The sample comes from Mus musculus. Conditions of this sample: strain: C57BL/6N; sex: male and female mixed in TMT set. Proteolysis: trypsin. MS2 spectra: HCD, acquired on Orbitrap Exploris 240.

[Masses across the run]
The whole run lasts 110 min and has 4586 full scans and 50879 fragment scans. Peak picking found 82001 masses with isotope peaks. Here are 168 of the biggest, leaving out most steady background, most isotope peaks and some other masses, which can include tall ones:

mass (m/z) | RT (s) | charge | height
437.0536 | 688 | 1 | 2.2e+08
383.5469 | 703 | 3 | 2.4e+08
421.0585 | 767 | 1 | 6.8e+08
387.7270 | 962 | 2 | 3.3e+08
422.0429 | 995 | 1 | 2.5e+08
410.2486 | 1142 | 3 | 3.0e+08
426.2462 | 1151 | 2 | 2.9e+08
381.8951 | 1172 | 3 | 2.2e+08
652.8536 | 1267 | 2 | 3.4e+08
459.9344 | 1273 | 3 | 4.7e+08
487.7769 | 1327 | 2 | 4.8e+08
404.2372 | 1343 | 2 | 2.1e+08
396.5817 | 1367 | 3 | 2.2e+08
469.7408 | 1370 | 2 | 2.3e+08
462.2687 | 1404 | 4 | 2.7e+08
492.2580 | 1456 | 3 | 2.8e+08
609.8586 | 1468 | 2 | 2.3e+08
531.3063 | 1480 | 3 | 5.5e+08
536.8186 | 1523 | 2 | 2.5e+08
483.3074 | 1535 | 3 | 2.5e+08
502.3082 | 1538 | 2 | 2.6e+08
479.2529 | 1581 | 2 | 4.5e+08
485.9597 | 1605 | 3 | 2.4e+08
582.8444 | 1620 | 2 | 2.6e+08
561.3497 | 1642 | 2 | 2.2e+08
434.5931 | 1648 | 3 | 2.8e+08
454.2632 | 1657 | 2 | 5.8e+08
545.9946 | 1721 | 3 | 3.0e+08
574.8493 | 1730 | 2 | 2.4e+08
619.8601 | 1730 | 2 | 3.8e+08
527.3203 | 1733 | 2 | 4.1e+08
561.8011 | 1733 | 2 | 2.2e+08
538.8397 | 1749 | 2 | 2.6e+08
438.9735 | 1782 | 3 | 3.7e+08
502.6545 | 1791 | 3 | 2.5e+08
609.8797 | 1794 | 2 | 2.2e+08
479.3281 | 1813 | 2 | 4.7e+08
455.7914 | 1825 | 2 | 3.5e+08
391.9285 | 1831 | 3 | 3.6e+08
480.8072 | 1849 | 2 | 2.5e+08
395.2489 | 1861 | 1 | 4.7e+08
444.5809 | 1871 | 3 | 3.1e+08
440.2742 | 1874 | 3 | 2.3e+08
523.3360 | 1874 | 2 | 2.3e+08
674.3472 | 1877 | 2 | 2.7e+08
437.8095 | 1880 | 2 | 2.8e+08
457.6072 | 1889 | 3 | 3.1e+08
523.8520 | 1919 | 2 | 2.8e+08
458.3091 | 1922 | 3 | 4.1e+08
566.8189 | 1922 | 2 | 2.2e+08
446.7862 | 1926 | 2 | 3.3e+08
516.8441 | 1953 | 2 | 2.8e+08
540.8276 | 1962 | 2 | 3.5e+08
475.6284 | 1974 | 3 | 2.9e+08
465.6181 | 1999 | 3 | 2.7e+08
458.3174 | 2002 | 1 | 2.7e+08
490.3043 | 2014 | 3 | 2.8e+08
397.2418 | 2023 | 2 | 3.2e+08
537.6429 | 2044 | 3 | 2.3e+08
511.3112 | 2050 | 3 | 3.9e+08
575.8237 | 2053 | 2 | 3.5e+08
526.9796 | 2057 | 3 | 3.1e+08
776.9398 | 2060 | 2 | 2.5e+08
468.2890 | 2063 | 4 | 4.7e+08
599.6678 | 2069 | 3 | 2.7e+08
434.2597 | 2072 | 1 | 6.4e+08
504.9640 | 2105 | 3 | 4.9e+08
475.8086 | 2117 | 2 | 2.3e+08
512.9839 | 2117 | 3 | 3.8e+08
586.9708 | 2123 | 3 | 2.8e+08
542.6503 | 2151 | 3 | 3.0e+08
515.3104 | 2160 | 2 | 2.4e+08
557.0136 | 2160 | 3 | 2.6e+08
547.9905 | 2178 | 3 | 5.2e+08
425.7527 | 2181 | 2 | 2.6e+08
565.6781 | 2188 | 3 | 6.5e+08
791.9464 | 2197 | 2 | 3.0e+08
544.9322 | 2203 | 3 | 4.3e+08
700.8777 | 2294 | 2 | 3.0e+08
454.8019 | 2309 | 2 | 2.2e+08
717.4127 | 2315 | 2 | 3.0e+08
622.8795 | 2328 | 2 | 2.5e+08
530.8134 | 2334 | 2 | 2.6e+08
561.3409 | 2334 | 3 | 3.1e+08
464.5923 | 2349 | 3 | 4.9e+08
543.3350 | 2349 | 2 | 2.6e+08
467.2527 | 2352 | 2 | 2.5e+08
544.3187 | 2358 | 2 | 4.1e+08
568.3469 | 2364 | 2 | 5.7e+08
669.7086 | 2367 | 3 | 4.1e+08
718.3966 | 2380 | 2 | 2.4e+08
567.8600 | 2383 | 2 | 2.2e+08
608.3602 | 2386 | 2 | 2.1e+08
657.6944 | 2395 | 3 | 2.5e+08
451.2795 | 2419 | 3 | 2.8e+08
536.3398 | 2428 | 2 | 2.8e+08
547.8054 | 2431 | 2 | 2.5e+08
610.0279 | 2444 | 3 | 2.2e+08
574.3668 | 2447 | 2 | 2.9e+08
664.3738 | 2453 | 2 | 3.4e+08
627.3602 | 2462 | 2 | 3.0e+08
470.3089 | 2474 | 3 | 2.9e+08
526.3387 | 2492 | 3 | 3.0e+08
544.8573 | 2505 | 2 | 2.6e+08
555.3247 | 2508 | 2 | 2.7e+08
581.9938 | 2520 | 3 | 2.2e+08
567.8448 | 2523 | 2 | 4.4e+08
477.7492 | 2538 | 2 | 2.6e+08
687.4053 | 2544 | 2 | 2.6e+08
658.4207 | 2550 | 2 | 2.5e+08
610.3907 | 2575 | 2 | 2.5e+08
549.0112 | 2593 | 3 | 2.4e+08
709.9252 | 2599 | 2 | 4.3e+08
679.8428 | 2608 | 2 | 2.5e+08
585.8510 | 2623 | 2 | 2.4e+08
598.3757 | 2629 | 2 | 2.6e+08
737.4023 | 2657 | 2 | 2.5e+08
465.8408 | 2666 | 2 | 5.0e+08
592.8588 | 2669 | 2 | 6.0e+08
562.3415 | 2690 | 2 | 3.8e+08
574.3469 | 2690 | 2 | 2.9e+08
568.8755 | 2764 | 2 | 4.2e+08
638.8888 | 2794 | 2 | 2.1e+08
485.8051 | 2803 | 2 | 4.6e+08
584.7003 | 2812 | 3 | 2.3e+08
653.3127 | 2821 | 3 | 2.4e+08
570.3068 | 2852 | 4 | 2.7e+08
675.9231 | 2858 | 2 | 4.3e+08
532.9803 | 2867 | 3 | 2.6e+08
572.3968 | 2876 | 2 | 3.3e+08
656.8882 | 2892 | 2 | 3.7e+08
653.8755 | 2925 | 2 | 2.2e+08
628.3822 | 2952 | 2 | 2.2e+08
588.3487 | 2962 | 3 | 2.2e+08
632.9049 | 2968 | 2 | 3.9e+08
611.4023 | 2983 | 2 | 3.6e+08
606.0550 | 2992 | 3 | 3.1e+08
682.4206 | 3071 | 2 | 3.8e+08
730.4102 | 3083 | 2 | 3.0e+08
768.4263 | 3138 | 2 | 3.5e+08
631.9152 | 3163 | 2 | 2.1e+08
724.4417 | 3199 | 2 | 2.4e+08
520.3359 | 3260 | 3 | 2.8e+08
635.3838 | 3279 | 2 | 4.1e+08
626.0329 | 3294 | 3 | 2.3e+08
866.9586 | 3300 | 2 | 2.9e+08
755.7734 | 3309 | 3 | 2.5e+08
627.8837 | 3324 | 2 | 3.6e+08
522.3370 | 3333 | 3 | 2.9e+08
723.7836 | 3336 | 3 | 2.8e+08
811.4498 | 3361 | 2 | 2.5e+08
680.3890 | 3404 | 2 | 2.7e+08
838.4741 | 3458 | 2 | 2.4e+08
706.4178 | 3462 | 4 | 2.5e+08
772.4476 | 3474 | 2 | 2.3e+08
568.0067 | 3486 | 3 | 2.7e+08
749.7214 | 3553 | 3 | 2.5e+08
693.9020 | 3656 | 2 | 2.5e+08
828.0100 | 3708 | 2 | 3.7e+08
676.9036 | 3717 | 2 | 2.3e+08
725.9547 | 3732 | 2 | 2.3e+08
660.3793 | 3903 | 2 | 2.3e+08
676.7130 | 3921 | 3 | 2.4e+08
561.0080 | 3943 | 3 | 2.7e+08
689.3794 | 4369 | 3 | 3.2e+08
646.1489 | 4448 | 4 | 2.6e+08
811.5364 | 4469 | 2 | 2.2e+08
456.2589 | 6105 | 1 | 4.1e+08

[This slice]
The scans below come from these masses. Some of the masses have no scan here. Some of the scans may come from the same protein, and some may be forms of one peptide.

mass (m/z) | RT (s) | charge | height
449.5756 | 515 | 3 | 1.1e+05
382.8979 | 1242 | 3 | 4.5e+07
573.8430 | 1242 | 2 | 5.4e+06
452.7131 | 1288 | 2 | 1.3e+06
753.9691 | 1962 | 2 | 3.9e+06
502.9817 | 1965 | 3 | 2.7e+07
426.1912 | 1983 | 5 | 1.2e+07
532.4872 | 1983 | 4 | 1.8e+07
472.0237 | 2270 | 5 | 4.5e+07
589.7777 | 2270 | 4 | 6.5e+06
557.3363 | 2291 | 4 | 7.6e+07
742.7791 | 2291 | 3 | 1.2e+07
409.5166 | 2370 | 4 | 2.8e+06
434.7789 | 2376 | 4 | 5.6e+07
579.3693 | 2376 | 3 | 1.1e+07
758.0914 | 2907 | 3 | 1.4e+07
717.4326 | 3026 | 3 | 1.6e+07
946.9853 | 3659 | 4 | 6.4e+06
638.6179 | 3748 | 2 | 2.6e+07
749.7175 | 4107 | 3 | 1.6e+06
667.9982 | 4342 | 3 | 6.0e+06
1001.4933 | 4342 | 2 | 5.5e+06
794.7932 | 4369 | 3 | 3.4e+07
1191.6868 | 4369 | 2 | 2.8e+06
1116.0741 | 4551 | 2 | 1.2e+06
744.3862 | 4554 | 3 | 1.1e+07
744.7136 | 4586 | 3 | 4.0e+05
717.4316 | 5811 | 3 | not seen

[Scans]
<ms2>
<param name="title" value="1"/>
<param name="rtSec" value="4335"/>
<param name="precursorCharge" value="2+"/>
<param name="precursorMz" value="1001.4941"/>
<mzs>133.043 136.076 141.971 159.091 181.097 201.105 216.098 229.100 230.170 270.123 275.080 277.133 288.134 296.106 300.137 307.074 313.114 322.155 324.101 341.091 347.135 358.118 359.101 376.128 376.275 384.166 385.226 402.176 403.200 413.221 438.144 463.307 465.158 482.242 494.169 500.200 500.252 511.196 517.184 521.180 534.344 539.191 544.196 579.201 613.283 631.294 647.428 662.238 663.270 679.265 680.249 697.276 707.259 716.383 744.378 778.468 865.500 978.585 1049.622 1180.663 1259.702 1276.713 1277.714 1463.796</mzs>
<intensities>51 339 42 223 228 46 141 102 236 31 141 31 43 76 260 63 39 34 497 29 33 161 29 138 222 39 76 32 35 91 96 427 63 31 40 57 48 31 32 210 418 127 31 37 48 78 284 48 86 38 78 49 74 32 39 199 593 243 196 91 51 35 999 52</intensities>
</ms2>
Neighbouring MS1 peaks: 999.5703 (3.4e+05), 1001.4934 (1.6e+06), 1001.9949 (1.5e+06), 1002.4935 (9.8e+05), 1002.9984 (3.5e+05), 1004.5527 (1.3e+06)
Proposed sequence: YC[Carbamidomethyl]NTWPMAISMLASK[TMT6plex]
Confidence: 0.99
Marked peaks:
* 133.04 = imm. C(cam)
* 136.08 = imm. Y
* 159.09 = imm. W
* 201.11 = internal PM-CO
* 216.10 = internal NT
* 229.10 = internal PM
* 230.17 = intact tag
* 270.12 = internal TW-H2O
* 275.08 = internal C[Carbamidomethyl]N
* 288.13 = internal TW
* 296.11 = a2
* 300.14 = internal PMA
* 324.10 = b2
* 358.12 = internal C[Carbamidomethyl]NT-H2O
* 376.13 = internal C[Carbamidomethyl]NT
* 376.28 = y1
* 384.17 = internal NTW-H2O
* 402.18 = internal NTW
* 403.20 = internal MAIS
* 413.22 = internal PMAI
* 438.14 = b3
* 463.31 = y2
* 500.25 = internal PMAIS
* 511.20 = a4
* 521.18 = b4-H2O
* 534.34 = y3
* 539.19 = b4
* 631.29 = internal PMAISM
* 647.43 = y4
* 707.26 = b5-H2O
* 778.47 = y5
* 865.50 = y6
* 978.59 = y7
* 1049.62 = y8
* 1180.66 = y9
* 1259.70 = y10-H2O
* 1277.71 = y10
* 1463.80 = y11

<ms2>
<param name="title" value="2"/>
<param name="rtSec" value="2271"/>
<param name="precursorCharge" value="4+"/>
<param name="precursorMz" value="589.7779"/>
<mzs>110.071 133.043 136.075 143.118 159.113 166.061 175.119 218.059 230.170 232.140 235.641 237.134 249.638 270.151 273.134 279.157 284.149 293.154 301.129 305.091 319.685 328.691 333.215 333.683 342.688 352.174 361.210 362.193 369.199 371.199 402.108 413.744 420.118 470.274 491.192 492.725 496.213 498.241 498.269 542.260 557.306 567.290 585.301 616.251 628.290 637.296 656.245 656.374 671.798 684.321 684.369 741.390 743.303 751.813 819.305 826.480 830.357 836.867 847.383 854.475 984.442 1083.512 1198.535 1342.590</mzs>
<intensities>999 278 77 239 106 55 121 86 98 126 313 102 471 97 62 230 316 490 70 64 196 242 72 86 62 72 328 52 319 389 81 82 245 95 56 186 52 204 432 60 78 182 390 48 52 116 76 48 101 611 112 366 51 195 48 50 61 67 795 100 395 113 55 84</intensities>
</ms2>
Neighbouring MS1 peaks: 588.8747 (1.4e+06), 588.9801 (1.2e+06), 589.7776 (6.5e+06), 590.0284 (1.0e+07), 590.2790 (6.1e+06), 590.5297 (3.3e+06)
Proposed sequence: [TMT6plex]-MHSVGIC[Carbamidomethyl]GSDVHYWEHGR
Confidence: 0.99
Marked peaks:
* 110.07 = imm. H
* 133.04 = imm. C(cam)
* 136.08 = imm. Y
* 175.12 = y1
* 218.06 = internal C[Carbamidomethyl]G
* 230.17 = intact tag
* 232.14 = y2
* 237.13 = internal VH
* 249.64 = b2++
* 273.13 = internal HY-CO
* 284.15 = b3-H2O++
* 293.15 = b3++
* 301.13 = internal HY
* 305.09 = internal C[Carbamidomethyl]GS
* 333.22 = a1
* 333.68 = b4-H2O++
* 342.69 = b4++
* 352.17 = y3-NH3
* 361.21 = b1
* 362.19 = b5-H2O++
* 369.20 = y3
* 371.20 = b5++
* 420.12 = internal C[Carbamidomethyl]GSD
* 470.27 = a2
* 492.73 = y7++
* 498.24 = y4
* 498.27 = b2
* 542.26 = y8++
* 557.31 = a3
* 567.29 = b3-H2O
* 585.30 = b3
* 616.25 = internal HYWE
* 628.29 = b10-H2O++
* 637.30 = b10++
* 656.37 = a4
* 671.80 = y11++
* 684.32 = y5
* 684.37 = b4
* 741.39 = b5
* 743.30 = y12-NH3++
* 751.81 = y12++
* 826.48 = a6
* 830.36 = y6-NH3
* 836.87 = y14++
* 847.38 = y6
* 854.48 = b6
* 984.44 = y7
* 1083.51 = y8
* 1198.54 = y9
* 1342.59 = y11

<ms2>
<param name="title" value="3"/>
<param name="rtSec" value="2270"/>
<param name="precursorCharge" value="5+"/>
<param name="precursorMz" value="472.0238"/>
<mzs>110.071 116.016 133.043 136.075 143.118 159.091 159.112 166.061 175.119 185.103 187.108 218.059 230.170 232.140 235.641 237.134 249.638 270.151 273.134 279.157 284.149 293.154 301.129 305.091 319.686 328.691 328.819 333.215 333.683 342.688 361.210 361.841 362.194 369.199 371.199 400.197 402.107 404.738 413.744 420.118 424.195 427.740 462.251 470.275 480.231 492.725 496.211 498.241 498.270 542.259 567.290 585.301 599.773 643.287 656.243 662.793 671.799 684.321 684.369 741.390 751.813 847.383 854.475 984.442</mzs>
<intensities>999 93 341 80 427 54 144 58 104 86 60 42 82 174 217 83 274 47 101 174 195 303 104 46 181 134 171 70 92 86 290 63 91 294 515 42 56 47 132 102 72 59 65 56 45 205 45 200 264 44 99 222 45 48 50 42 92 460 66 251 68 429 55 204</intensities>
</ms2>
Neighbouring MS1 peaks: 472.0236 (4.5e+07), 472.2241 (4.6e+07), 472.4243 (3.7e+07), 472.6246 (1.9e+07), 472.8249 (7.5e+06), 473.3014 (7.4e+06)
The same neutral mass as scan 2, in a different charge state and at about the same time. Shared peaks include scan 2's y4, y5, y6, y7, y7++, y8++, y11++ and y12++.
Proposed sequence: [TMT6plex]-MHSVGIC[Carbamidomethyl]GSDVHYWEHGR
Confidence: 0.99
Marked peaks:
* 110.07 = imm. H
* 133.04 = imm. C(cam)
* 136.08 = imm. Y
* 159.09 = imm. W
* 159.11 = internal SV-CO
* 175.12 = y1
* 185.10 = y3++
* 187.11 = internal SV
* 218.06 = internal C[Carbamidomethyl]G
* 230.17 = intact tag
* 232.14 = y2
* 237.13 = internal VH
* 249.64 = b2++
* 273.13 = internal HY-CO
* 284.15 = b3-H2O++
* 293.15 = b3++
* 301.13 = internal HY
* 305.09 = internal C[Carbamidomethyl]GS
* 328.82 = y7+++
* 333.22 = a1
* 333.68 = b4-H2O++
* 342.69 = b4++
* 361.21 = b1
* 361.84 = y8+++
* 362.19 = b5-H2O++
* 369.20 = y3
* 371.20 = b5++
* 400.20 = internal VHY
* 420.12 = internal C[Carbamidomethyl]GSD
* 424.20 = y6++
* 427.74 = b6++
* 470.28 = a2
* 480.23 = y4-H2O
* 492.73 = y7++
* 498.24 = y4
* 498.27 = b2
* 542.26 = y8++
* 567.29 = b3-H2O
* 585.30 = b3
* 599.77 = y9++
* 643.29 = y10++
* 662.79 = y11-H2O++
* 671.80 = y11++
* 684.32 = y5
* 684.37 = b4
* 741.39 = b5
* 751.81 = y12++
* 847.38 = y6
* 854.48 = b6
* 984.44 = y7

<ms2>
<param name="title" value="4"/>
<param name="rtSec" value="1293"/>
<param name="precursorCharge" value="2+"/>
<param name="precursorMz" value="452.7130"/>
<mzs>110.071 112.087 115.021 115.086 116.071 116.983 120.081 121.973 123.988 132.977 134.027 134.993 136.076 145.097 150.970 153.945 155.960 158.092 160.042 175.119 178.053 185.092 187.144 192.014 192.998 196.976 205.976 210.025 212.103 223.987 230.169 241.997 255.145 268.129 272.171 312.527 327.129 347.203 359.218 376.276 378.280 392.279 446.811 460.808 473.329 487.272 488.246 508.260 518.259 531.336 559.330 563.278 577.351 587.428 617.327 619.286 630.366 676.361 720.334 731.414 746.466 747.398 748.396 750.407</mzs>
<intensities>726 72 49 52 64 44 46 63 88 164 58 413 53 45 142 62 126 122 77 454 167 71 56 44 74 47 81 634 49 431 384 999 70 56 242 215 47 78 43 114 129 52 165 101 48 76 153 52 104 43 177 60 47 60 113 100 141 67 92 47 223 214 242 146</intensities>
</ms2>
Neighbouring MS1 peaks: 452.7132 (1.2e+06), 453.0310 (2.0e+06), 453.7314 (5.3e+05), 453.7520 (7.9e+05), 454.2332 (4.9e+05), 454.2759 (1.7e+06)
Proposed sequence: [Acetyl]-AATMSEPR
Confidence: 0.90
Marked peaks:
* 112.09 = imm. R-NH3
* 158.09 = y1-NH3
* 175.12 = y1
* 185.09 = b2
* 255.15 = y2-NH3
* 268.13 = b3-H2O
* 272.17 = y2
* 488.25 = y4
* 619.29 = y5
* 720.33 = y6

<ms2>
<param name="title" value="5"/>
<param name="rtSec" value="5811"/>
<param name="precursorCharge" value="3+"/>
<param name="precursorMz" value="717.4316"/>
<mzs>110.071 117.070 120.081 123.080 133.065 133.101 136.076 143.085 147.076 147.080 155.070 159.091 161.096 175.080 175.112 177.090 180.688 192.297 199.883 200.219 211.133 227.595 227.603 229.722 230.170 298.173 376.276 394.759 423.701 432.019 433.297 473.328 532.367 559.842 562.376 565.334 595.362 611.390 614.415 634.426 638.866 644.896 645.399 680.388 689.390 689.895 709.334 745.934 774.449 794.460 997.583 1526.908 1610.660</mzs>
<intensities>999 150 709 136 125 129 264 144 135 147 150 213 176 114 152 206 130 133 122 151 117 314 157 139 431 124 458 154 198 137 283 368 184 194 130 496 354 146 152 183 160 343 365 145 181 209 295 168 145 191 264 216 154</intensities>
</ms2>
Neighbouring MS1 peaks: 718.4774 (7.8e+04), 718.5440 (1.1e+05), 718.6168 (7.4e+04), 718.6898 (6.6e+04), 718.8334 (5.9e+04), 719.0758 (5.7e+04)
Proposed sequence: [TMT6plex]-AK[TMT6plex]EVGADFTIQVGK[TMT6plex]
Confidence: 0.99
Marked peaks:
* 120.08 = imm. F
* 230.17 = intact tag
* 376.28 = y1
* 433.30 = y2
* 532.37 = y3
* 565.33 = b7++
* 638.87 = b8++
* 680.39 = b9-H2O++
* 689.39 = b9++
* 689.90 = b9++ 13C
* 745.93 = b10++

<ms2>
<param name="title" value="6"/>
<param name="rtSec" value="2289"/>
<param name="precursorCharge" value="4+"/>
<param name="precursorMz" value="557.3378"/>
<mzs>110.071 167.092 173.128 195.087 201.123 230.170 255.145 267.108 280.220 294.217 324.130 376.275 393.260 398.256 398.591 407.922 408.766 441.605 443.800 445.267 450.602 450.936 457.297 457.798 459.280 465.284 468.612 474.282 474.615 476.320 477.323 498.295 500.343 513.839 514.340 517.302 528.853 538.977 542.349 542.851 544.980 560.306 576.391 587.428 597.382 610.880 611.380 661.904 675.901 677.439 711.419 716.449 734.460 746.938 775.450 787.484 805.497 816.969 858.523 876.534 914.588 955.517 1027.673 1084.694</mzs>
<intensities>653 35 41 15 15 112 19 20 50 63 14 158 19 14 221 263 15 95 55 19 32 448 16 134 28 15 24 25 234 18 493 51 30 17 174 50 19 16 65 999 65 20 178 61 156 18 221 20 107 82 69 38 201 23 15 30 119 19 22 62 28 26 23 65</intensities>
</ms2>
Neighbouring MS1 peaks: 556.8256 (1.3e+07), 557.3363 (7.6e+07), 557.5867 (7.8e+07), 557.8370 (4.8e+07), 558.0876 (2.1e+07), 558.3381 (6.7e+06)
Proposed sequence: [TMT6plex]-K[TMT6plex]PMVLGHEAAGTVTK[TMT6plex]
Confidence: 0.99
Marked peaks:
* 110.07 = imm. H
* 167.09 = internal GH-CO
* 173.13 = internal TV-CO
* 195.09 = internal GH
* 201.12 = internal TV
* 230.17 = intact tag
* 267.11 = internal HE
* 294.22 = b1++
* 324.13 = internal GHE
* 376.28 = y1
* 407.92 = b7+++
* 450.94 = b8+++
* 457.80 = b4++
* 474.62 = b9+++
* 477.32 = y2
* 498.30 = b10+++
* 514.34 = b5++
* 517.30 = b11+++
* 542.85 = b6++
* 576.39 = y3
* 587.43 = b1
* 611.38 = b7++
* 675.90 = b8++
* 677.44 = y4
* 711.42 = b9++
* 716.45 = y5-H2O
* 734.46 = y5
* 746.94 = b10++
* 775.45 = b11++
* 787.48 = y6-H2O
* 805.50 = y6
* 816.97 = b12-H2O++
* 858.52 = y7-H2O
* 876.53 = y7
* 914.59 = b4
* 1027.67 = b5
* 1084.69 = b6

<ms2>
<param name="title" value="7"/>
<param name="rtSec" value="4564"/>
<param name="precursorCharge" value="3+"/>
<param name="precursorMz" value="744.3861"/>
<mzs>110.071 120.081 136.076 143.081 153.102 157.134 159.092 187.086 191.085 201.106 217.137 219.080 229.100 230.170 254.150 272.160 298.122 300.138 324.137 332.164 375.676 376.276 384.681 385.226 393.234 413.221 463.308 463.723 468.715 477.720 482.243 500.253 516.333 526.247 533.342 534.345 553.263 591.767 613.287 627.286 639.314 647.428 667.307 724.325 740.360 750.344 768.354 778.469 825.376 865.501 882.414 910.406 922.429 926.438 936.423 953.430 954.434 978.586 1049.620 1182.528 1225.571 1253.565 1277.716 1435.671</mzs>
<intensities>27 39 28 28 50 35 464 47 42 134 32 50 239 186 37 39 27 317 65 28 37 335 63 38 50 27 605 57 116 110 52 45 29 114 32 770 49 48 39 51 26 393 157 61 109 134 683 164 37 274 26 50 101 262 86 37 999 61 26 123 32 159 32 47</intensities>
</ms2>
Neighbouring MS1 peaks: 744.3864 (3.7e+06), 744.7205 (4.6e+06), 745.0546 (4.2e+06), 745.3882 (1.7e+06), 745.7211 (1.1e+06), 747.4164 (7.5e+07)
Relative to scan 1, this peptide measures about 229.16 Da heavier. Recurring here: scan 1's y2, y3, y4, y5, y6, y7, y8 and y10. Moved by the same mass: that scan's b2 to 553.26, b3 to 667.31, b4 to 768.35.
Proposed sequence: [TMT6plex]-YC[Carbamidomethyl]NTWPMAISMLASK[TMT6plex]
Confidence: 0.99
Marked peaks:
* 136.08 = imm. Y
* 159.09 = imm. W
* 191.09 = internal SM-CO
* 201.11 = internal PM-CO
* 219.08 = internal SM
* 229.10 = internal PM
* 230.17 = intact tag
* 254.15 = internal AIS-H2O
* 272.16 = internal AIS
* 300.14 = internal PMA
* 332.16 = internal ISM
* 376.28 = y1
* 393.23 = b1
* 413.22 = internal PMAI
* 463.31 = y2
* 500.25 = internal PMAIS
* 516.33 = y3-H2O
* 534.35 = y3
* 553.26 = b2
* 639.31 = a3
* 647.43 = y4
* 667.31 = b3
* 740.36 = a4
* 750.34 = b4-H2O
* 768.35 = b4
* 778.47 = y5
* 865.50 = y6
* 926.44 = a5
* 936.42 = b5-H2O
* 954.43 = b5
* 978.59 = y7
* 1049.62 = y8
* 1182.53 = b7
* 1225.57 = a8
* 1253.57 = b8
* 1277.72 = y10
* 1435.67 = b10-H2O

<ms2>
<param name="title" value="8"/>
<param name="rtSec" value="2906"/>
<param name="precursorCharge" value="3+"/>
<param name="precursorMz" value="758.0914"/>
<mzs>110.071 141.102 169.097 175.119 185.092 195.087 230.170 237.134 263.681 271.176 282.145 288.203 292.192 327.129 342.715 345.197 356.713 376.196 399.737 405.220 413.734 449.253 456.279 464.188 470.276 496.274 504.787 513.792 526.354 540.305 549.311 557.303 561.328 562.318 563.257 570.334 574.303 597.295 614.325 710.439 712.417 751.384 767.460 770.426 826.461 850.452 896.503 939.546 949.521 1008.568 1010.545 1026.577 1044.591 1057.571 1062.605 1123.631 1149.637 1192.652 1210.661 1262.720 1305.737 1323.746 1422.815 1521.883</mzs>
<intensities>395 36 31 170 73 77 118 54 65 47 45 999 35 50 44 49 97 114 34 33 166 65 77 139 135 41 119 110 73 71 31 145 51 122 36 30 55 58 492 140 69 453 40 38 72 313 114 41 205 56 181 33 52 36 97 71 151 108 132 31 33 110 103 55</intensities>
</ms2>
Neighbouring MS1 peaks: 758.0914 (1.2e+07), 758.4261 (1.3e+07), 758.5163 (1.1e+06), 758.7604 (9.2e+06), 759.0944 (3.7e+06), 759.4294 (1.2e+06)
Proposed sequence: [Acetyl]-AAPAK[TMT6plex]GENLSLVVHGPGDIR
Confidence: 0.99
Marked peaks:
* 110.07 = imm. H
* 141.10 = internal AP-CO
* 169.10 = internal AP
* 175.12 = y1
* 185.09 = b2
* 195.09 = internal HG
* 230.17 = intact tag
* 237.13 = internal VH
* 271.18 = y2-NH3
* 282.15 = b3
* 288.20 = y2
* 327.13 = internal GPGD
* 376.20 = y7++
* 526.35 = internal PAK[TMT6plex]
* 557.30 = y5
* 562.32 = b9++
* 597.30 = y6-NH3
* 614.33 = y6
* 710.44 = b5
* 712.42 = internal PAK[TMT6plex]GE
* 751.38 = y7
* 767.46 = b6
* 826.46 = internal PAK[TMT6plex]GEN
* 850.45 = y8
* 896.50 = b7
* 949.52 = y9
* 1010.55 = b8
* 1044.59 = y18++
* 1062.61 = y10
* 1123.63 = b9
* 1149.64 = y11
* 1192.65 = b10-H2O
* 1210.66 = b10
* 1262.72 = y12
* 1305.74 = b11-H2O
* 1323.75 = b11
* 1422.82 = b12
* 1521.88 = b13

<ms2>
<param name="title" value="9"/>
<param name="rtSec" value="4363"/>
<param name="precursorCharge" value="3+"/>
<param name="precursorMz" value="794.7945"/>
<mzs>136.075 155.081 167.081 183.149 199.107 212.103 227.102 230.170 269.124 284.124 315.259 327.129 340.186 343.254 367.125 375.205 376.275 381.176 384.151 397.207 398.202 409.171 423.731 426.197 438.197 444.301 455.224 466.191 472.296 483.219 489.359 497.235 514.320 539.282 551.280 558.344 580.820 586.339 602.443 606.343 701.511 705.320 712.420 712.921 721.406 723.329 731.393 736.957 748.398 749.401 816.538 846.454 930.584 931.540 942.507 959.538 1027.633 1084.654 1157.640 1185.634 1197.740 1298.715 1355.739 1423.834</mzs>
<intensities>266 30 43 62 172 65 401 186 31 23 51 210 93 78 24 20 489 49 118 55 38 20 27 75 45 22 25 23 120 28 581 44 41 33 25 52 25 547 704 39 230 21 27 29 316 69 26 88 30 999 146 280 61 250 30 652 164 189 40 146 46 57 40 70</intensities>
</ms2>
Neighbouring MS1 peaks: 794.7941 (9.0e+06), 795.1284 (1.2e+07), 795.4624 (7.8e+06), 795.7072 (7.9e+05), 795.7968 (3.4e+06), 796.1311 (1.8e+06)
Proposed sequence: [TMT6plex]-LENYPIPELGPNDVLLK[TMT6plex]
Confidence: 0.99
Marked peaks:
* 136.08 = imm. Y
* 155.08 = internal GP
* 199.11 = internal PE-CO
* 212.10 = internal PN
* 227.10 = internal PE
* 230.17 = intact tag
* 269.12 = internal GPN
* 315.26 = a1
* 327.13 = internal PND
* 340.19 = internal IPE
* 343.25 = b1
* 376.28 = y1
* 384.15 = internal GPND
* 397.21 = internal PELG
* 426.20 = internal PNDV
* 444.30 = a2
* 472.30 = b2
* 489.36 = y2
* 514.32 = y7++
* 539.28 = internal PNDVL
* 558.34 = a3
* 586.34 = b3
* 602.44 = y3
* 701.51 = y4
* 712.42 = y11++
* 712.92 = y11++ 13C
* 721.41 = a4
* 731.39 = b4-H2O
* 749.40 = b4
* 816.54 = y5
* 846.45 = b5
* 930.58 = y6
* 931.54 = a6
* 942.51 = b6-NH3
* 959.54 = b6
* 1027.63 = y7
* 1084.65 = y8
* 1157.64 = a8
* 1185.63 = b8
* 1197.74 = y9
* 1298.72 = b9
* 1355.74 = b10
* 1423.83 = y11

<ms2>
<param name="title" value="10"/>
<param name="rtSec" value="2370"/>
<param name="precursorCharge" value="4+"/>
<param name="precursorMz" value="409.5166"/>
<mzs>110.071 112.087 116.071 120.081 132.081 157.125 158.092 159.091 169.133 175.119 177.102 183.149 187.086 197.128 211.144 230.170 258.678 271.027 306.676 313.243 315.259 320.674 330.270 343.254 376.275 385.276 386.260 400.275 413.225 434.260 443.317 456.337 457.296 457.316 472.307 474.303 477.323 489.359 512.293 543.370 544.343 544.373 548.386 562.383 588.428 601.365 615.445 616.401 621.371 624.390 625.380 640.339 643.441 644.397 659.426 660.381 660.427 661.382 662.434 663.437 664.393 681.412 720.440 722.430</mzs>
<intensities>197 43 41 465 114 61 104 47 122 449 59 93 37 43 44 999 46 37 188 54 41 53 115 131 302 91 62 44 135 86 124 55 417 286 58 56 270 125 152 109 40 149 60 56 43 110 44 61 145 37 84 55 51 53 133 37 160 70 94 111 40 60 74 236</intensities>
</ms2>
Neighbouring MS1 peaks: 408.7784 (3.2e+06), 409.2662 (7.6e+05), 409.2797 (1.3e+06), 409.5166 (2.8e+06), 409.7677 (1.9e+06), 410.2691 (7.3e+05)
Proposed sequence: [TMT6plex]-LNVK[TMT6plex]PLVTHR
Confidence: 0.99
Marked peaks:
* 110.07 = imm. H
* 112.09 = imm. R-NH3
* 158.09 = y1-NH3
* 175.12 = y1
* 230.17 = intact tag
* 315.26 = a1
* 343.25 = b1
* 413.23 = y3
* 457.30 = b2
* 457.32 = b4++
* 512.29 = y4
* 562.38 = b6++
* 625.38 = y5
* 662.43 = b8++
* 722.43 = y6

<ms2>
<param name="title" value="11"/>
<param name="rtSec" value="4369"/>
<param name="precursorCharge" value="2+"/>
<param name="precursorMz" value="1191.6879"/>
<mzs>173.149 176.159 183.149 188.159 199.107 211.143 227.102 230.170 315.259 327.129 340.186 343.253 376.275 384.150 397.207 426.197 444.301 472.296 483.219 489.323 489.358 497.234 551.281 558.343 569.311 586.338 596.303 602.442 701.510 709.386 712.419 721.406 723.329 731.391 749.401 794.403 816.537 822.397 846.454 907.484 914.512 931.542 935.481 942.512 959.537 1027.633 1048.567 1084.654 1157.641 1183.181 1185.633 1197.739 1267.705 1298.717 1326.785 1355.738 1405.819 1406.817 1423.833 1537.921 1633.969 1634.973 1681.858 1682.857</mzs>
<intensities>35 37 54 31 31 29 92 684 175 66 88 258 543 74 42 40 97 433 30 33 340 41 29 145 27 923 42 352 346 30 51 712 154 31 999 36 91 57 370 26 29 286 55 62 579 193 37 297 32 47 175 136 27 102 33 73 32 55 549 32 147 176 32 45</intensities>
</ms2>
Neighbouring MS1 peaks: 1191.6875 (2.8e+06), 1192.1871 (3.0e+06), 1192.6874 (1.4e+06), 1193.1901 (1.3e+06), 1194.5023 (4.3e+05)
Same neutral mass as scan 9, at another charge and at about the same time. Shared peaks include that scan's y3, y4, y5, y7, y8, y9, y11 and y11++.
Proposed sequence: [TMT6plex]-LENYPIPELGPNDVLLK[TMT6plex]
Confidence: 0.99
Marked peaks:
* 183.15 = internal PI-CO
* 199.11 = internal PE-CO
* 211.14 = internal PI
* 227.10 = internal PE
* 230.17 = intact tag
* 315.26 = a1
* 327.13 = internal PND
* 340.19 = internal IPE
* 343.25 = b1
* 376.28 = y1
* 384.15 = internal GPND
* 397.21 = internal PELG
* 426.20 = internal PNDV
* 444.30 = a2
* 472.30 = b2
* 489.36 = y2
* 558.34 = a3
* 569.31 = b3-NH3
* 586.34 = b3
* 602.44 = y3
* 701.51 = y4
* 712.42 = y11++
* 721.41 = a4
* 731.39 = b4-H2O
* 749.40 = b4
* 816.54 = y5
* 846.45 = b5
* 931.54 = a6
* 942.51 = b6-NH3
* 959.54 = b6
* 1027.63 = y7
* 1084.65 = y8
* 1157.64 = a8
* 1183.18 = prec-NH3++
* 1185.63 = b8
* 1197.74 = y9
* 1298.72 = b9
* 1326.79 = y10
* 1355.74 = b10
* 1405.82 = y11-H2O
* 1406.82 = y11-NH3
* 1423.83 = y11
* 1633.97 = y13
* 1634.97 = y13 13C
* 1681.86 = b13
* 1682.86 = b13 13C

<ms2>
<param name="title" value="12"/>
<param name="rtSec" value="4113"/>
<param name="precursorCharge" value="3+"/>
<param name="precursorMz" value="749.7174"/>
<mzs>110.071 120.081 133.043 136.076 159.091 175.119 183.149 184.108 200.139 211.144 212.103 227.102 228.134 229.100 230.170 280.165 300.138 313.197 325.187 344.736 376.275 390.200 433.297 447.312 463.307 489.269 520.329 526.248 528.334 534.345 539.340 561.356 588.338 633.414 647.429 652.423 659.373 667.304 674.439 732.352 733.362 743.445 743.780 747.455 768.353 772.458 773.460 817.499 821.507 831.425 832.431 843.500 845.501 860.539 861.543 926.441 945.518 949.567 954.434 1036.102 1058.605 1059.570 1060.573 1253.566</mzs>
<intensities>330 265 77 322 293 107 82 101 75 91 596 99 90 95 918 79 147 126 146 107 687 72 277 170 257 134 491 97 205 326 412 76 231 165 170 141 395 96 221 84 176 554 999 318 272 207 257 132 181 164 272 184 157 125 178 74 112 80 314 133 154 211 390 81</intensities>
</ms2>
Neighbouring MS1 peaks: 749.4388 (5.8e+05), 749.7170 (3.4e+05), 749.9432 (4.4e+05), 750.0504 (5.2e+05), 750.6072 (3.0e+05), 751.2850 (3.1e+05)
Relative to scan 7, this peptide measures about 15.99 Da heavier. Shared peaks include that scan's b3, b4, b5, b8, y1, y2, y3 and y4.
Proposed sequence: [TMT6plex]-YC[Carbamidomethyl]NTWPMAISM[Oxidation]LASK[TMT6plex]
Confidence: 0.95
Marked peaks:
* 133.04 = imm. C(cam)
* 136.08 = imm. Y
* 159.09 = imm. W
* 230.17 = intact tag
* 376.28 = y1
* 463.31 = y2
* 534.35 = y3
* 647.43 = y4
* 667.30 = b3
* 768.35 = b4
* 817.50 = y6-CH4SO
* 926.44 = a5
* 954.43 = b5
* 1253.57 = b8
Looks chimeric with: [TMT6plex]-C[Carbamidomethyl]VVALATDPNILNLSGK[TMT6plex], charge 3, m/z 748.43; its peaks: y2 433.30, b2 489.27, y3 520.33, b3 588.34, y4 633.41, b4 659.37, y5 747.46, b5 772.46, b6 843.50, y6 860.54, b8 1059.57

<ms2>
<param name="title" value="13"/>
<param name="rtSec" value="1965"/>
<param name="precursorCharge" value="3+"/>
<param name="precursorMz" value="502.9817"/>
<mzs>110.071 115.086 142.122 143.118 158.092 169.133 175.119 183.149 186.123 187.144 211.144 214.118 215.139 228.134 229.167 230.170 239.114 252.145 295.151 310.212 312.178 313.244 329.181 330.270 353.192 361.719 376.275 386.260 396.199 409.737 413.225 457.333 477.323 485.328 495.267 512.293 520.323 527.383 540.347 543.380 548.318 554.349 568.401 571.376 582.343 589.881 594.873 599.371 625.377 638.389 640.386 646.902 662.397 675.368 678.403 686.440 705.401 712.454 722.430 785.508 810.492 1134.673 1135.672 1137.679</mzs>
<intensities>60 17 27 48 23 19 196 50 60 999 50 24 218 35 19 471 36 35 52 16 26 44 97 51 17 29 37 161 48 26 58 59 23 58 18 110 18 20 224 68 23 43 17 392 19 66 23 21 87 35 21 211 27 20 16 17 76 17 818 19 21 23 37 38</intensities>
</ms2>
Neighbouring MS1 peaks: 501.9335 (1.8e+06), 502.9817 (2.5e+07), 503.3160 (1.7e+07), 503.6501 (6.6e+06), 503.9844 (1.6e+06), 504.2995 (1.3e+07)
Against scan 10, the neutral mass is about 128.11 Da lighter. Recurring here: scan 10's y1, y3, y4, y5 and y6. Moved by the same mass: that scan's b1 to 215.14 (b2 here), b2 to 329.18 (b3 here).
Proposed sequence: TLNVK[TMT6plex]PLVTHR
Confidence: 0.99
Marked peaks:
* 110.07 = imm. H
* 158.09 = y1-NH3
* 175.12 = y1
* 183.15 = internal PL-CO
* 186.12 = internal NV-CO
* 187.14 = a2
* 211.14 = internal PL
* 214.12 = internal NV
* 215.14 = b2
* 228.13 = internal LN
* 230.17 = intact tag
* 239.11 = internal TH
* 295.15 = y2-NH3
* 310.21 = internal PLV
* 312.18 = y2
* 329.18 = b3
* 361.72 = y6++
* 396.20 = y3-NH3
* 413.23 = y3
* 457.33 = internal VK[TMT6plex]
* 495.27 = y4-NH3
* 512.29 = y4
* 540.35 = y7++
* 548.32 = internal PLVTH
* 568.40 = internal K[TMT6plex]PL
* 571.38 = internal NVK[TMT6plex]
* 589.88 = y8++
* 625.38 = y5
* 638.39 = y9-NH3++
* 646.90 = y9++
* 705.40 = y6-NH3
* 722.43 = y6
* 785.51 = b5

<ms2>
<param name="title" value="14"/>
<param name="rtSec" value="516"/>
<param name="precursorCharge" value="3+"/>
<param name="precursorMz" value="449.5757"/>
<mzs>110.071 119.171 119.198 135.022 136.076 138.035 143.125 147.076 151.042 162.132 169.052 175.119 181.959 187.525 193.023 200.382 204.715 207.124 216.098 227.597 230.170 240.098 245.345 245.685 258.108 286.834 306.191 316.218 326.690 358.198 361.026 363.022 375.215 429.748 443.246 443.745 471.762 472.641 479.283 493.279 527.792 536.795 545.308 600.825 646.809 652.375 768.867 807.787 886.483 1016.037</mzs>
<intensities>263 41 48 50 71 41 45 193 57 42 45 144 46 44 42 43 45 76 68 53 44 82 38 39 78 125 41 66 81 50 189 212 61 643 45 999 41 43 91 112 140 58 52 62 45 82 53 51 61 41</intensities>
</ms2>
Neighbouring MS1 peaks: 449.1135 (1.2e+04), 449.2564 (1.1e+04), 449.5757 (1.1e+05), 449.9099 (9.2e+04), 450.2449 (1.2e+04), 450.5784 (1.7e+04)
Proposed sequence: [TMT6plex]-RHEPHVSQQ
Confidence: 0.99
Marked peaks:
* 110.07 = imm. H
* 147.08 = y1
* 216.10 = internal SQ
* 230.17 = intact tag
* 258.11 = y2-NH3
* 326.69 = b3++
* 375.22 = b4++
* 443.75 = b5++
* 493.28 = b6++
* 527.79 = b7-H2O++
* 536.80 = b7++
* 600.83 = b8++
* 652.38 = b3
* 886.48 = b5

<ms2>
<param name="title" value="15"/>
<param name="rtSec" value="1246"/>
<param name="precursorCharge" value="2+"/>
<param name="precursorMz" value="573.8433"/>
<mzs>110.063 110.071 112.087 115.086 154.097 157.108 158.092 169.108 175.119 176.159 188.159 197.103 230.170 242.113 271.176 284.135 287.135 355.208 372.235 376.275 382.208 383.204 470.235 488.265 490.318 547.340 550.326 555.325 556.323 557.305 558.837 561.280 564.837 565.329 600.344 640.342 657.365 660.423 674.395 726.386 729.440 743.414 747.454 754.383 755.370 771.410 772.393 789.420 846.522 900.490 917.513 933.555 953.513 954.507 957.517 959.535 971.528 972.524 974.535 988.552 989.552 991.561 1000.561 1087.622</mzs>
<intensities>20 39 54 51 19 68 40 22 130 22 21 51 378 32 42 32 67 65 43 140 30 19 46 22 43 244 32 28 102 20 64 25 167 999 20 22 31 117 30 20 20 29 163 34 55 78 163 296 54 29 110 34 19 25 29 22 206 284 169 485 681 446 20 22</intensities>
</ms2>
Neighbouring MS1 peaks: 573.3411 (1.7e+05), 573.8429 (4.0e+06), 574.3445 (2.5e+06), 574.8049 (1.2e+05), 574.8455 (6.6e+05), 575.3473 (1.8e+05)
Proposed sequence: RGSVSLGNK[TMT6plex]
Confidence: 0.99
Marked peaks:
* 112.09 = imm. R-NH3
* 197.10 = b2-NH3
* 230.17 = intact tag
* 284.14 = b3-NH3
* 376.28 = y1
* 383.20 = b4-NH3
* 470.24 = b5-NH3
* 490.32 = y2
* 547.34 = y3
* 564.84 = prec-H2O++
* 565.33 = prec-NH3++
* 600.34 = b6
* 640.34 = b7-NH3
* 657.37 = b7
* 660.42 = y4
* 729.44 = y5-H2O
* 743.41 = a8
* 747.45 = y5
* 754.38 = b8-NH3
* 771.41 = b8
* 846.52 = y6
* 933.56 = y7

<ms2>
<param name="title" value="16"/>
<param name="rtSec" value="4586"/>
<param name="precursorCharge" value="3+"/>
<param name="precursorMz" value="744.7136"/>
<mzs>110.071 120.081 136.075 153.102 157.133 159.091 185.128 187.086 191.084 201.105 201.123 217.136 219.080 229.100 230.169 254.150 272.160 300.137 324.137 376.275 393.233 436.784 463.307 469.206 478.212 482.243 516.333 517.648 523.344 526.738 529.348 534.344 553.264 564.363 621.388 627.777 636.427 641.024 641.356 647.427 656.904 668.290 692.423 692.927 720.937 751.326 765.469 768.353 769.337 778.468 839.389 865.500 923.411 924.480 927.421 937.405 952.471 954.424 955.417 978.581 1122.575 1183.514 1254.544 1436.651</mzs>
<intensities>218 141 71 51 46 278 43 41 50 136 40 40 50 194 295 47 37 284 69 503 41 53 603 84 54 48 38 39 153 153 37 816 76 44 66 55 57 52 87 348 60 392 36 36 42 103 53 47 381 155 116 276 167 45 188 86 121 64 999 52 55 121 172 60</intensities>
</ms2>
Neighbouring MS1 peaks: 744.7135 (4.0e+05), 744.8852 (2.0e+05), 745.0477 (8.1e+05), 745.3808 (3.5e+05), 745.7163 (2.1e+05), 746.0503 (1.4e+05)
Against scan 7, the neutral mass is about 0.98 Da heavier. Shared peaks include scan 7's b2, y1, y2, y3, y4, y5, y6 and y7. Moved by the same mass: scan 7's b3 to 668.29, b4 to 769.34, b5 to 955.42, b7 to 1183.51, b8 to 1254.54.
Proposed sequence: [TMT6plex]-YC[Carbamidomethyl]N[Deamidated]TWPMAISMLASK[TMT6plex]
Confidence: 0.99
Marked peaks:
* 136.08 = imm. Y
* 157.13 = internal AI-CO
* 159.09 = imm. W
* 185.13 = internal AI
* 191.08 = internal SM-CO
* 201.11 = internal PM-CO
* 201.12 = internal IS
* 219.08 = internal SM
* 229.10 = internal PM
* 230.17 = intact tag
* 254.15 = internal AIS-H2O
* 272.16 = internal AIS
* 300.14 = internal PMA
* 376.28 = y1
* 393.23 = b1
* 463.31 = y2
* 516.33 = y3-H2O
* 534.34 = y3
* 553.26 = b2
* 647.43 = y4
* 668.29 = b3
* 751.33 = b4-H2O
* 769.34 = b4
* 778.47 = y5
* 865.50 = y6
* 927.42 = a5
* 937.41 = b5-H2O
* 955.42 = b5
* 978.58 = y7
* 1183.51 = b7
* 1254.54 = b8
* 1436.65 = b10-H2O

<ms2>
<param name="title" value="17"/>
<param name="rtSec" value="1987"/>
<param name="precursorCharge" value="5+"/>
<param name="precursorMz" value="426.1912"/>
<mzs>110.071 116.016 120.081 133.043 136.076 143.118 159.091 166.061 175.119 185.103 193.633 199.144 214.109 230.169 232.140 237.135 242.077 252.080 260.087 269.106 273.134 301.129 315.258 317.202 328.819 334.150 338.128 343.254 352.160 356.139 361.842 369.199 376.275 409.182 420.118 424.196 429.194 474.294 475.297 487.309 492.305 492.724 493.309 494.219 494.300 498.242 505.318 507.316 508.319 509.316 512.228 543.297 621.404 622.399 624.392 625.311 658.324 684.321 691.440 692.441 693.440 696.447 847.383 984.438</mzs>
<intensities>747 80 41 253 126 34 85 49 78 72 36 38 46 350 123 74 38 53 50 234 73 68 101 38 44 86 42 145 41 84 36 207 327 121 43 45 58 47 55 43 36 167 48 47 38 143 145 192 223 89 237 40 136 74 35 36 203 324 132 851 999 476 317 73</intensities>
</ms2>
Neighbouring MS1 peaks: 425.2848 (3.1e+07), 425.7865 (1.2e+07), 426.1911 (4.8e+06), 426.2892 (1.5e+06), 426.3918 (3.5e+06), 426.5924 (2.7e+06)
Against scan 2, the neutral mass is about 229.16 Da lighter. Shared peaks include scan 2's y1, y2, y3, y4, y5, y6, y7 and y7++. Moved by the same mass: that scan's b2 to 269.11, b3 to 356.14, b5 to 512.23, b6 to 625.31.
Proposed sequence: MHSVGIC[Carbamidomethyl]GSDVHYWEHGR
Confidence: 0.99
Marked peaks:
* 110.07 = imm. H
* 133.04 = imm. C(cam)
* 136.08 = imm. Y
* 159.09 = imm. W
* 175.12 = y1
* 185.10 = y3++
* 232.14 = y2
* 242.08 = internal GSD-H2O
* 260.09 = internal GSD
* 269.11 = b2
* 328.82 = y7+++
* 334.15 = y5-NH3++
* 338.13 = b3-H2O
* 352.16 = internal DVH
* 356.14 = b3
* 361.84 = y8+++
* 369.20 = y3
* 420.12 = internal C[Carbamidomethyl]GSD
* 424.20 = y6++
* 429.19 = y10+++
* 492.72 = y7++
* 494.22 = b5-H2O
* 498.24 = y4
* 512.23 = b5
* 625.31 = b6
* 684.32 = y5
* 847.38 = y6
* 984.44 = y7

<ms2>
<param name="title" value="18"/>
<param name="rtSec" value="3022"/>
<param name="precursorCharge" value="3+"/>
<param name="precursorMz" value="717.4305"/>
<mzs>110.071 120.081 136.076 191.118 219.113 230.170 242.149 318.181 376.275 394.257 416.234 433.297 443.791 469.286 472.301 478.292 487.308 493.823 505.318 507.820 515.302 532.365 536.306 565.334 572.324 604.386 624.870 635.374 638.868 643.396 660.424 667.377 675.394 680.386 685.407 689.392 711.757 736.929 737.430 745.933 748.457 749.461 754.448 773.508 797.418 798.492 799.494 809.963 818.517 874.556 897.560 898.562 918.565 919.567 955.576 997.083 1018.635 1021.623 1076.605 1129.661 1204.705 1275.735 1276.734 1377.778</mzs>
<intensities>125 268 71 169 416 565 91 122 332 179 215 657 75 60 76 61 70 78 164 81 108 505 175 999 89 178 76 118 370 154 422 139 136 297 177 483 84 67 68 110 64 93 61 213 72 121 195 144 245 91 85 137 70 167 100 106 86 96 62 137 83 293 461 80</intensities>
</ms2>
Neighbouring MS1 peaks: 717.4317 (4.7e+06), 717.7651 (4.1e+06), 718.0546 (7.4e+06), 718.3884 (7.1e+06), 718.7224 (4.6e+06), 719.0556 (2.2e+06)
The same precursor as scan 5, but 46 min earlier. The peaks in common include scan 5's b7++, b8++, b9++, b10++, y1, y2 and y3.
Proposed sequence: [TMT6plex]-AK[TMT6plex]EVGADFTIQVGK[TMT6plex]
Confidence: 0.99
Marked peaks:
* 120.08 = imm. F
* 230.17 = intact tag
* 242.15 = internal IQ
* 376.28 = y1
* 394.26 = b3++
* 433.30 = y2
* 443.79 = b4++
* 472.30 = b5++
* 487.31 = internal K[TMT6plex]E
* 507.82 = b6++
* 532.37 = y3
* 565.33 = b7++
* 638.87 = b8++
* 643.40 = y4-NH3
* 660.42 = y4
* 680.39 = b9-H2O++
* 689.39 = b9++
* 711.76 = prec-NH3+++
* 736.93 = b10-H2O++
* 737.43 = b10-H2O++ 13C
* 745.93 = b10++
* 773.51 = y5
* 809.96 = b11++
* 874.56 = y6
* 1021.62 = y7
* 1129.66 = b7
* 1276.73 = b8
* 1377.78 = b9
Looks chimeric with: [TMT6plex]-GEVGLLVC[Carbamidomethyl]K[TMT6plex], charge 2, m/z 716.93; its peaks: b2 416.23, b3 515.30, y2 536.31, b4 572.32, y3 635.37, b5 685.41, y4 748.46, b6 798.49, b7 897.56, y6 918.57

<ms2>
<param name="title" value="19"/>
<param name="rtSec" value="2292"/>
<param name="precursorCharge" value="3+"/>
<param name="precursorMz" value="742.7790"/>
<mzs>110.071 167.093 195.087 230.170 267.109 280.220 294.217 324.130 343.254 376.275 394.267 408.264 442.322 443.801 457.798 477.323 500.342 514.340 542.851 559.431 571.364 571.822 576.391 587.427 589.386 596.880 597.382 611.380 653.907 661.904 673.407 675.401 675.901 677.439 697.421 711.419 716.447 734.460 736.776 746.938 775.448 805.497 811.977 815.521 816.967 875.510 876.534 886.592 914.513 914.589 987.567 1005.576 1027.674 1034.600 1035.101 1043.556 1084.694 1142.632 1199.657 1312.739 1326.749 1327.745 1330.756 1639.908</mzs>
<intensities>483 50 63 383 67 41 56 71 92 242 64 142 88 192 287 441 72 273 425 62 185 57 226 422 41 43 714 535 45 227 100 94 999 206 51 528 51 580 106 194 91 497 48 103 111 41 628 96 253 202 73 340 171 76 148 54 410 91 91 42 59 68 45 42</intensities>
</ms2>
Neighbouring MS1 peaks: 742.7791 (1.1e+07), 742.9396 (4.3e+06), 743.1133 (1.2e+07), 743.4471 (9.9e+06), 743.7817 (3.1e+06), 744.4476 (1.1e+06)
The same neutral mass as scan 6, at another charge and at about the same time. Recurring here: scan 6's b11++, y1, y2, y3, y4, y5, y6 and y7.
Proposed sequence: [TMT6plex]-K[TMT6plex]PMVLGHEAAGTVTK[TMT6plex]
Confidence: 0.99
Marked peaks:
* 110.07 = imm. H
* 167.09 = internal GH-CO
* 195.09 = internal GH
* 230.17 = intact tag
* 267.11 = internal HE
* 294.22 = b1++
* 324.13 = internal GHE
* 376.28 = y1
* 408.26 = b3++
* 457.80 = b4++
* 477.32 = y2
* 514.34 = b5++
* 542.85 = b6++
* 559.43 = a1
* 571.82 = y9++
* 576.39 = y3
* 587.43 = b1
* 611.38 = b7++
* 675.90 = b8++
* 677.44 = y4
* 711.42 = b9++
* 716.45 = y5-H2O
* 734.46 = y5
* 736.78 = prec-H2O+++
* 746.94 = b10++
* 775.45 = b11++
* 805.50 = y6
* 815.52 = b3
* 816.97 = b12-H2O++
* 875.51 = b13++
* 876.53 = y7
* 886.59 = a4
* 914.59 = b4
* 987.57 = y8-H2O
* 1005.58 = y8
* 1027.67 = b5
* 1084.69 = b6
* 1142.63 = y9
* 1199.66 = y10
* 1312.74 = y11
* 1639.91 = y14

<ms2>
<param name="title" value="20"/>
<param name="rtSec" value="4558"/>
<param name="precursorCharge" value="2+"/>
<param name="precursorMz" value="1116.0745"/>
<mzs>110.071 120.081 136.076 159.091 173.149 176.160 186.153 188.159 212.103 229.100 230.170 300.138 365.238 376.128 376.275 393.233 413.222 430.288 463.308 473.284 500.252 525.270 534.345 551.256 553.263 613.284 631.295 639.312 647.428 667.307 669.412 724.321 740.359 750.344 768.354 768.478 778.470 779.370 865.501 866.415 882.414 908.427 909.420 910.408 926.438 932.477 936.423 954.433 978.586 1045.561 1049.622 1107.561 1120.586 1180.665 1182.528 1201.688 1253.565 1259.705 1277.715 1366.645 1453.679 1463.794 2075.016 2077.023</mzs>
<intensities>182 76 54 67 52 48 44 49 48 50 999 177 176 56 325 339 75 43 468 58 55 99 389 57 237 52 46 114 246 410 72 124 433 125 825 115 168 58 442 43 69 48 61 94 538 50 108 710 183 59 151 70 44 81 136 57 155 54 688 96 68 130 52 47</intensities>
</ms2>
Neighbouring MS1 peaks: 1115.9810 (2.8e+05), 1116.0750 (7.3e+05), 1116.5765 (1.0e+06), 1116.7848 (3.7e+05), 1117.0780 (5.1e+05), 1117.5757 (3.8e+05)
Same neutral mass as scan 7, in a different charge state and at about the same time. The peaks in common include that scan's y2, y3, y4, y5, y6, y7, y8 and y10.
Proposed sequence: [TMT6plex]-YC[Carbamidomethyl]NTWPMAISMLASK[TMT6plex]
Confidence: 0.99
Marked peaks:
* 136.08 = imm. Y
* 159.09 = imm. W
* 229.10 = internal PM
* 230.17 = intact tag
* 300.14 = internal PMA
* 365.24 = a1
* 376.13 = internal C[Carbamidomethyl]NT
* 376.28 = y1
* 393.23 = b1
* 413.22 = internal PMAI
* 463.31 = y2
* 500.25 = internal PMAIS
* 525.27 = a2
* 534.35 = y3
* 553.26 = b2
* 631.30 = internal PMAISM
* 639.31 = a3
* 647.43 = y4
* 667.31 = b3
* 740.36 = a4
* 750.34 = b4-H2O
* 768.35 = b4
* 778.47 = y5
* 865.50 = y6
* 926.44 = a5
* 936.42 = b5-H2O
* 954.43 = b5
* 978.59 = y7
* 1049.62 = y8
* 1107.56 = prec-NH3++
* 1180.67 = y9
* 1182.53 = b7
* 1253.57 = b8
* 1259.71 = y10-H2O
* 1277.72 = y10
* 1366.65 = b9
* 1453.68 = b10
* 1463.79 = y11

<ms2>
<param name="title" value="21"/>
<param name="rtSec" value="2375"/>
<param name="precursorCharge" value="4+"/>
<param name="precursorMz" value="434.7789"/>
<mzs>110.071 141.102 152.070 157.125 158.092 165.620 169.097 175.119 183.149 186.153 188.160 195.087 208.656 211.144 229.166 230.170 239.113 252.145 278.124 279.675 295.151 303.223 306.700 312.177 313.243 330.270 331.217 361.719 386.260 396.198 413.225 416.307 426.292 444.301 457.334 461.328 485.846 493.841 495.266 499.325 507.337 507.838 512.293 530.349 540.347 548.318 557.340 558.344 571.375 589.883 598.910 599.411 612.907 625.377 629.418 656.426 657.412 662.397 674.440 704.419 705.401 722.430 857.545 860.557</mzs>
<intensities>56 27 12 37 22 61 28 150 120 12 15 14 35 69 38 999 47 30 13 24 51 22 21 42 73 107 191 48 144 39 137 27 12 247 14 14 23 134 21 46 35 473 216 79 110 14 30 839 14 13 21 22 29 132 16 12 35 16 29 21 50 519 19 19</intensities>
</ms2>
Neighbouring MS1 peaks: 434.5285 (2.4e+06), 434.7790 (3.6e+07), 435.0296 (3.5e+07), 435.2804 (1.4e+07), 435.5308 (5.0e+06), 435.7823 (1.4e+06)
Relative to scan 13, this peptide measures about 229.16 Da heavier. Shared peaks include that scan's y2, y3, y4, y5, y6, y6++, y7++ and y8++. Moved by the same mass: scan 13's b2 to 444.30, b3 to 558.34.
Proposed sequence: [TMT6plex]-TLNVK[TMT6plex]PLVTHR
Confidence: 0.99
Marked peaks:
* 110.07 = imm. H
* 158.09 = y1-NH3
* 175.12 = y1
* 183.15 = internal PL-CO
* 211.14 = internal PL
* 230.17 = intact tag
* 239.11 = internal TH
* 295.15 = y2-NH3
* 303.22 = a1
* 312.18 = y2
* 331.22 = b1
* 361.72 = y6++
* 396.20 = y3-NH3
* 413.23 = y3
* 416.31 = a2
* 426.29 = b2-H2O
* 444.30 = b2
* 457.33 = internal VK[TMT6plex]
* 495.27 = y4-NH3
* 499.33 = b5-NH3++
* 507.84 = b5++
* 512.29 = y4
* 530.35 = a3
* 540.35 = y7++
* 548.32 = internal PLVTH
* 558.34 = b3
* 571.38 = internal NVK[TMT6plex]
* 589.88 = y8++
* 612.91 = b7++
* 625.38 = y5
* 629.42 = a4
* 657.41 = b4
* 704.42 = y6-H2O
* 705.40 = y6-NH3
* 722.43 = y6

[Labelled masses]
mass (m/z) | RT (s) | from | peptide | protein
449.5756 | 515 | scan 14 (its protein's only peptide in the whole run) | [TMT6plex]-RHEPHVSQQ | Uqcc6 (rests on one peptide)
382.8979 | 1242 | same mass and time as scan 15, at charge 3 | RGSVSLGNK[TMT6plex] | Sord
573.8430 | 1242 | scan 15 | RGSVSLGNK[TMT6plex] | Sord
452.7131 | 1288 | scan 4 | [Acetyl]-AATMSEPR | Pycr3
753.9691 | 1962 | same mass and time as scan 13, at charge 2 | TLNVK[TMT6plex]PLVTHR | Sord
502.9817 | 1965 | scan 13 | TLNVK[TMT6plex]PLVTHR | Sord
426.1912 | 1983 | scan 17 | MHSVGIC[Carbamidomethyl]GSDVHYWEHGR | Sord
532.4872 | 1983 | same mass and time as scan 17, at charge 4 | MHSVGIC[Carbamidomethyl]GSDVHYWEHGR | Sord
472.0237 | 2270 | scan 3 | [TMT6plex]-MHSVGIC[Carbamidomethyl]GSDVHYWEHGR | Sord
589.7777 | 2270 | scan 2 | [TMT6plex]-MHSVGIC[Carbamidomethyl]GSDVHYWEHGR | Sord
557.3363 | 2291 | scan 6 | [TMT6plex]-K[TMT6plex]PMVLGHEAAGTVTK[TMT6plex] | Sord
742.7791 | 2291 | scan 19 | [TMT6plex]-K[TMT6plex]PMVLGHEAAGTVTK[TMT6plex] | Sord
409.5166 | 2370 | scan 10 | [TMT6plex]-LNVK[TMT6plex]PLVTHR | Sord
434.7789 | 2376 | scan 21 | [TMT6plex]-TLNVK[TMT6plex]PLVTHR | Sord
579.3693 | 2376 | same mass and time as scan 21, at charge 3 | [TMT6plex]-TLNVK[TMT6plex]PLVTHR | Sord
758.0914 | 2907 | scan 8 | [Acetyl]-AAPAK[TMT6plex]GENLSLVVHGPGDIR | Sord
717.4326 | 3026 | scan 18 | [TMT6plex]-AK[TMT6plex]EVGADFTIQVGK[TMT6plex] | Sord
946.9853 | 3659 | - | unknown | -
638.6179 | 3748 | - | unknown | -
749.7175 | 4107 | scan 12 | [TMT6plex]-YC[Carbamidomethyl]NTWPMAISM[Oxidation]LASK[TMT6plex] | Sord
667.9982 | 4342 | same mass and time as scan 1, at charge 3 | YC[Carbamidomethyl]NTWPMAISMLASK[TMT6plex] | Sord
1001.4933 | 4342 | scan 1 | YC[Carbamidomethyl]NTWPMAISMLASK[TMT6plex] | Sord
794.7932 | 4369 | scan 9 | [TMT6plex]-LENYPIPELGPNDVLLK[TMT6plex] | Sord
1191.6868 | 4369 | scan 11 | [TMT6plex]-LENYPIPELGPNDVLLK[TMT6plex] | Sord
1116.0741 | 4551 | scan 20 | [TMT6plex]-YC[Carbamidomethyl]NTWPMAISMLASK[TMT6plex] | Sord
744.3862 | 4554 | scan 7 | [TMT6plex]-YC[Carbamidomethyl]NTWPMAISMLASK[TMT6plex] | Sord
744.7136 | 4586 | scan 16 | [TMT6plex]-YC[Carbamidomethyl]N[Deamidated]TWPMAISMLASK[TMT6plex] | Sord
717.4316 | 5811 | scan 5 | [TMT6plex]-AK[TMT6plex]EVGADFTIQVGK[TMT6plex] | Sord

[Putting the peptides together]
- Scans 1, 2, 3, 5, 6, 7, 8, 9, 10, 11, 12, 13, 15, 16, 17, 18, 19, 20 and 21: 9 peptides of Sorbitol dehydrogenase (Sord, Q64442). These scans cover residues 2-56, 64-78, 167-175, 213-226 and 300-325 of its 357 residues.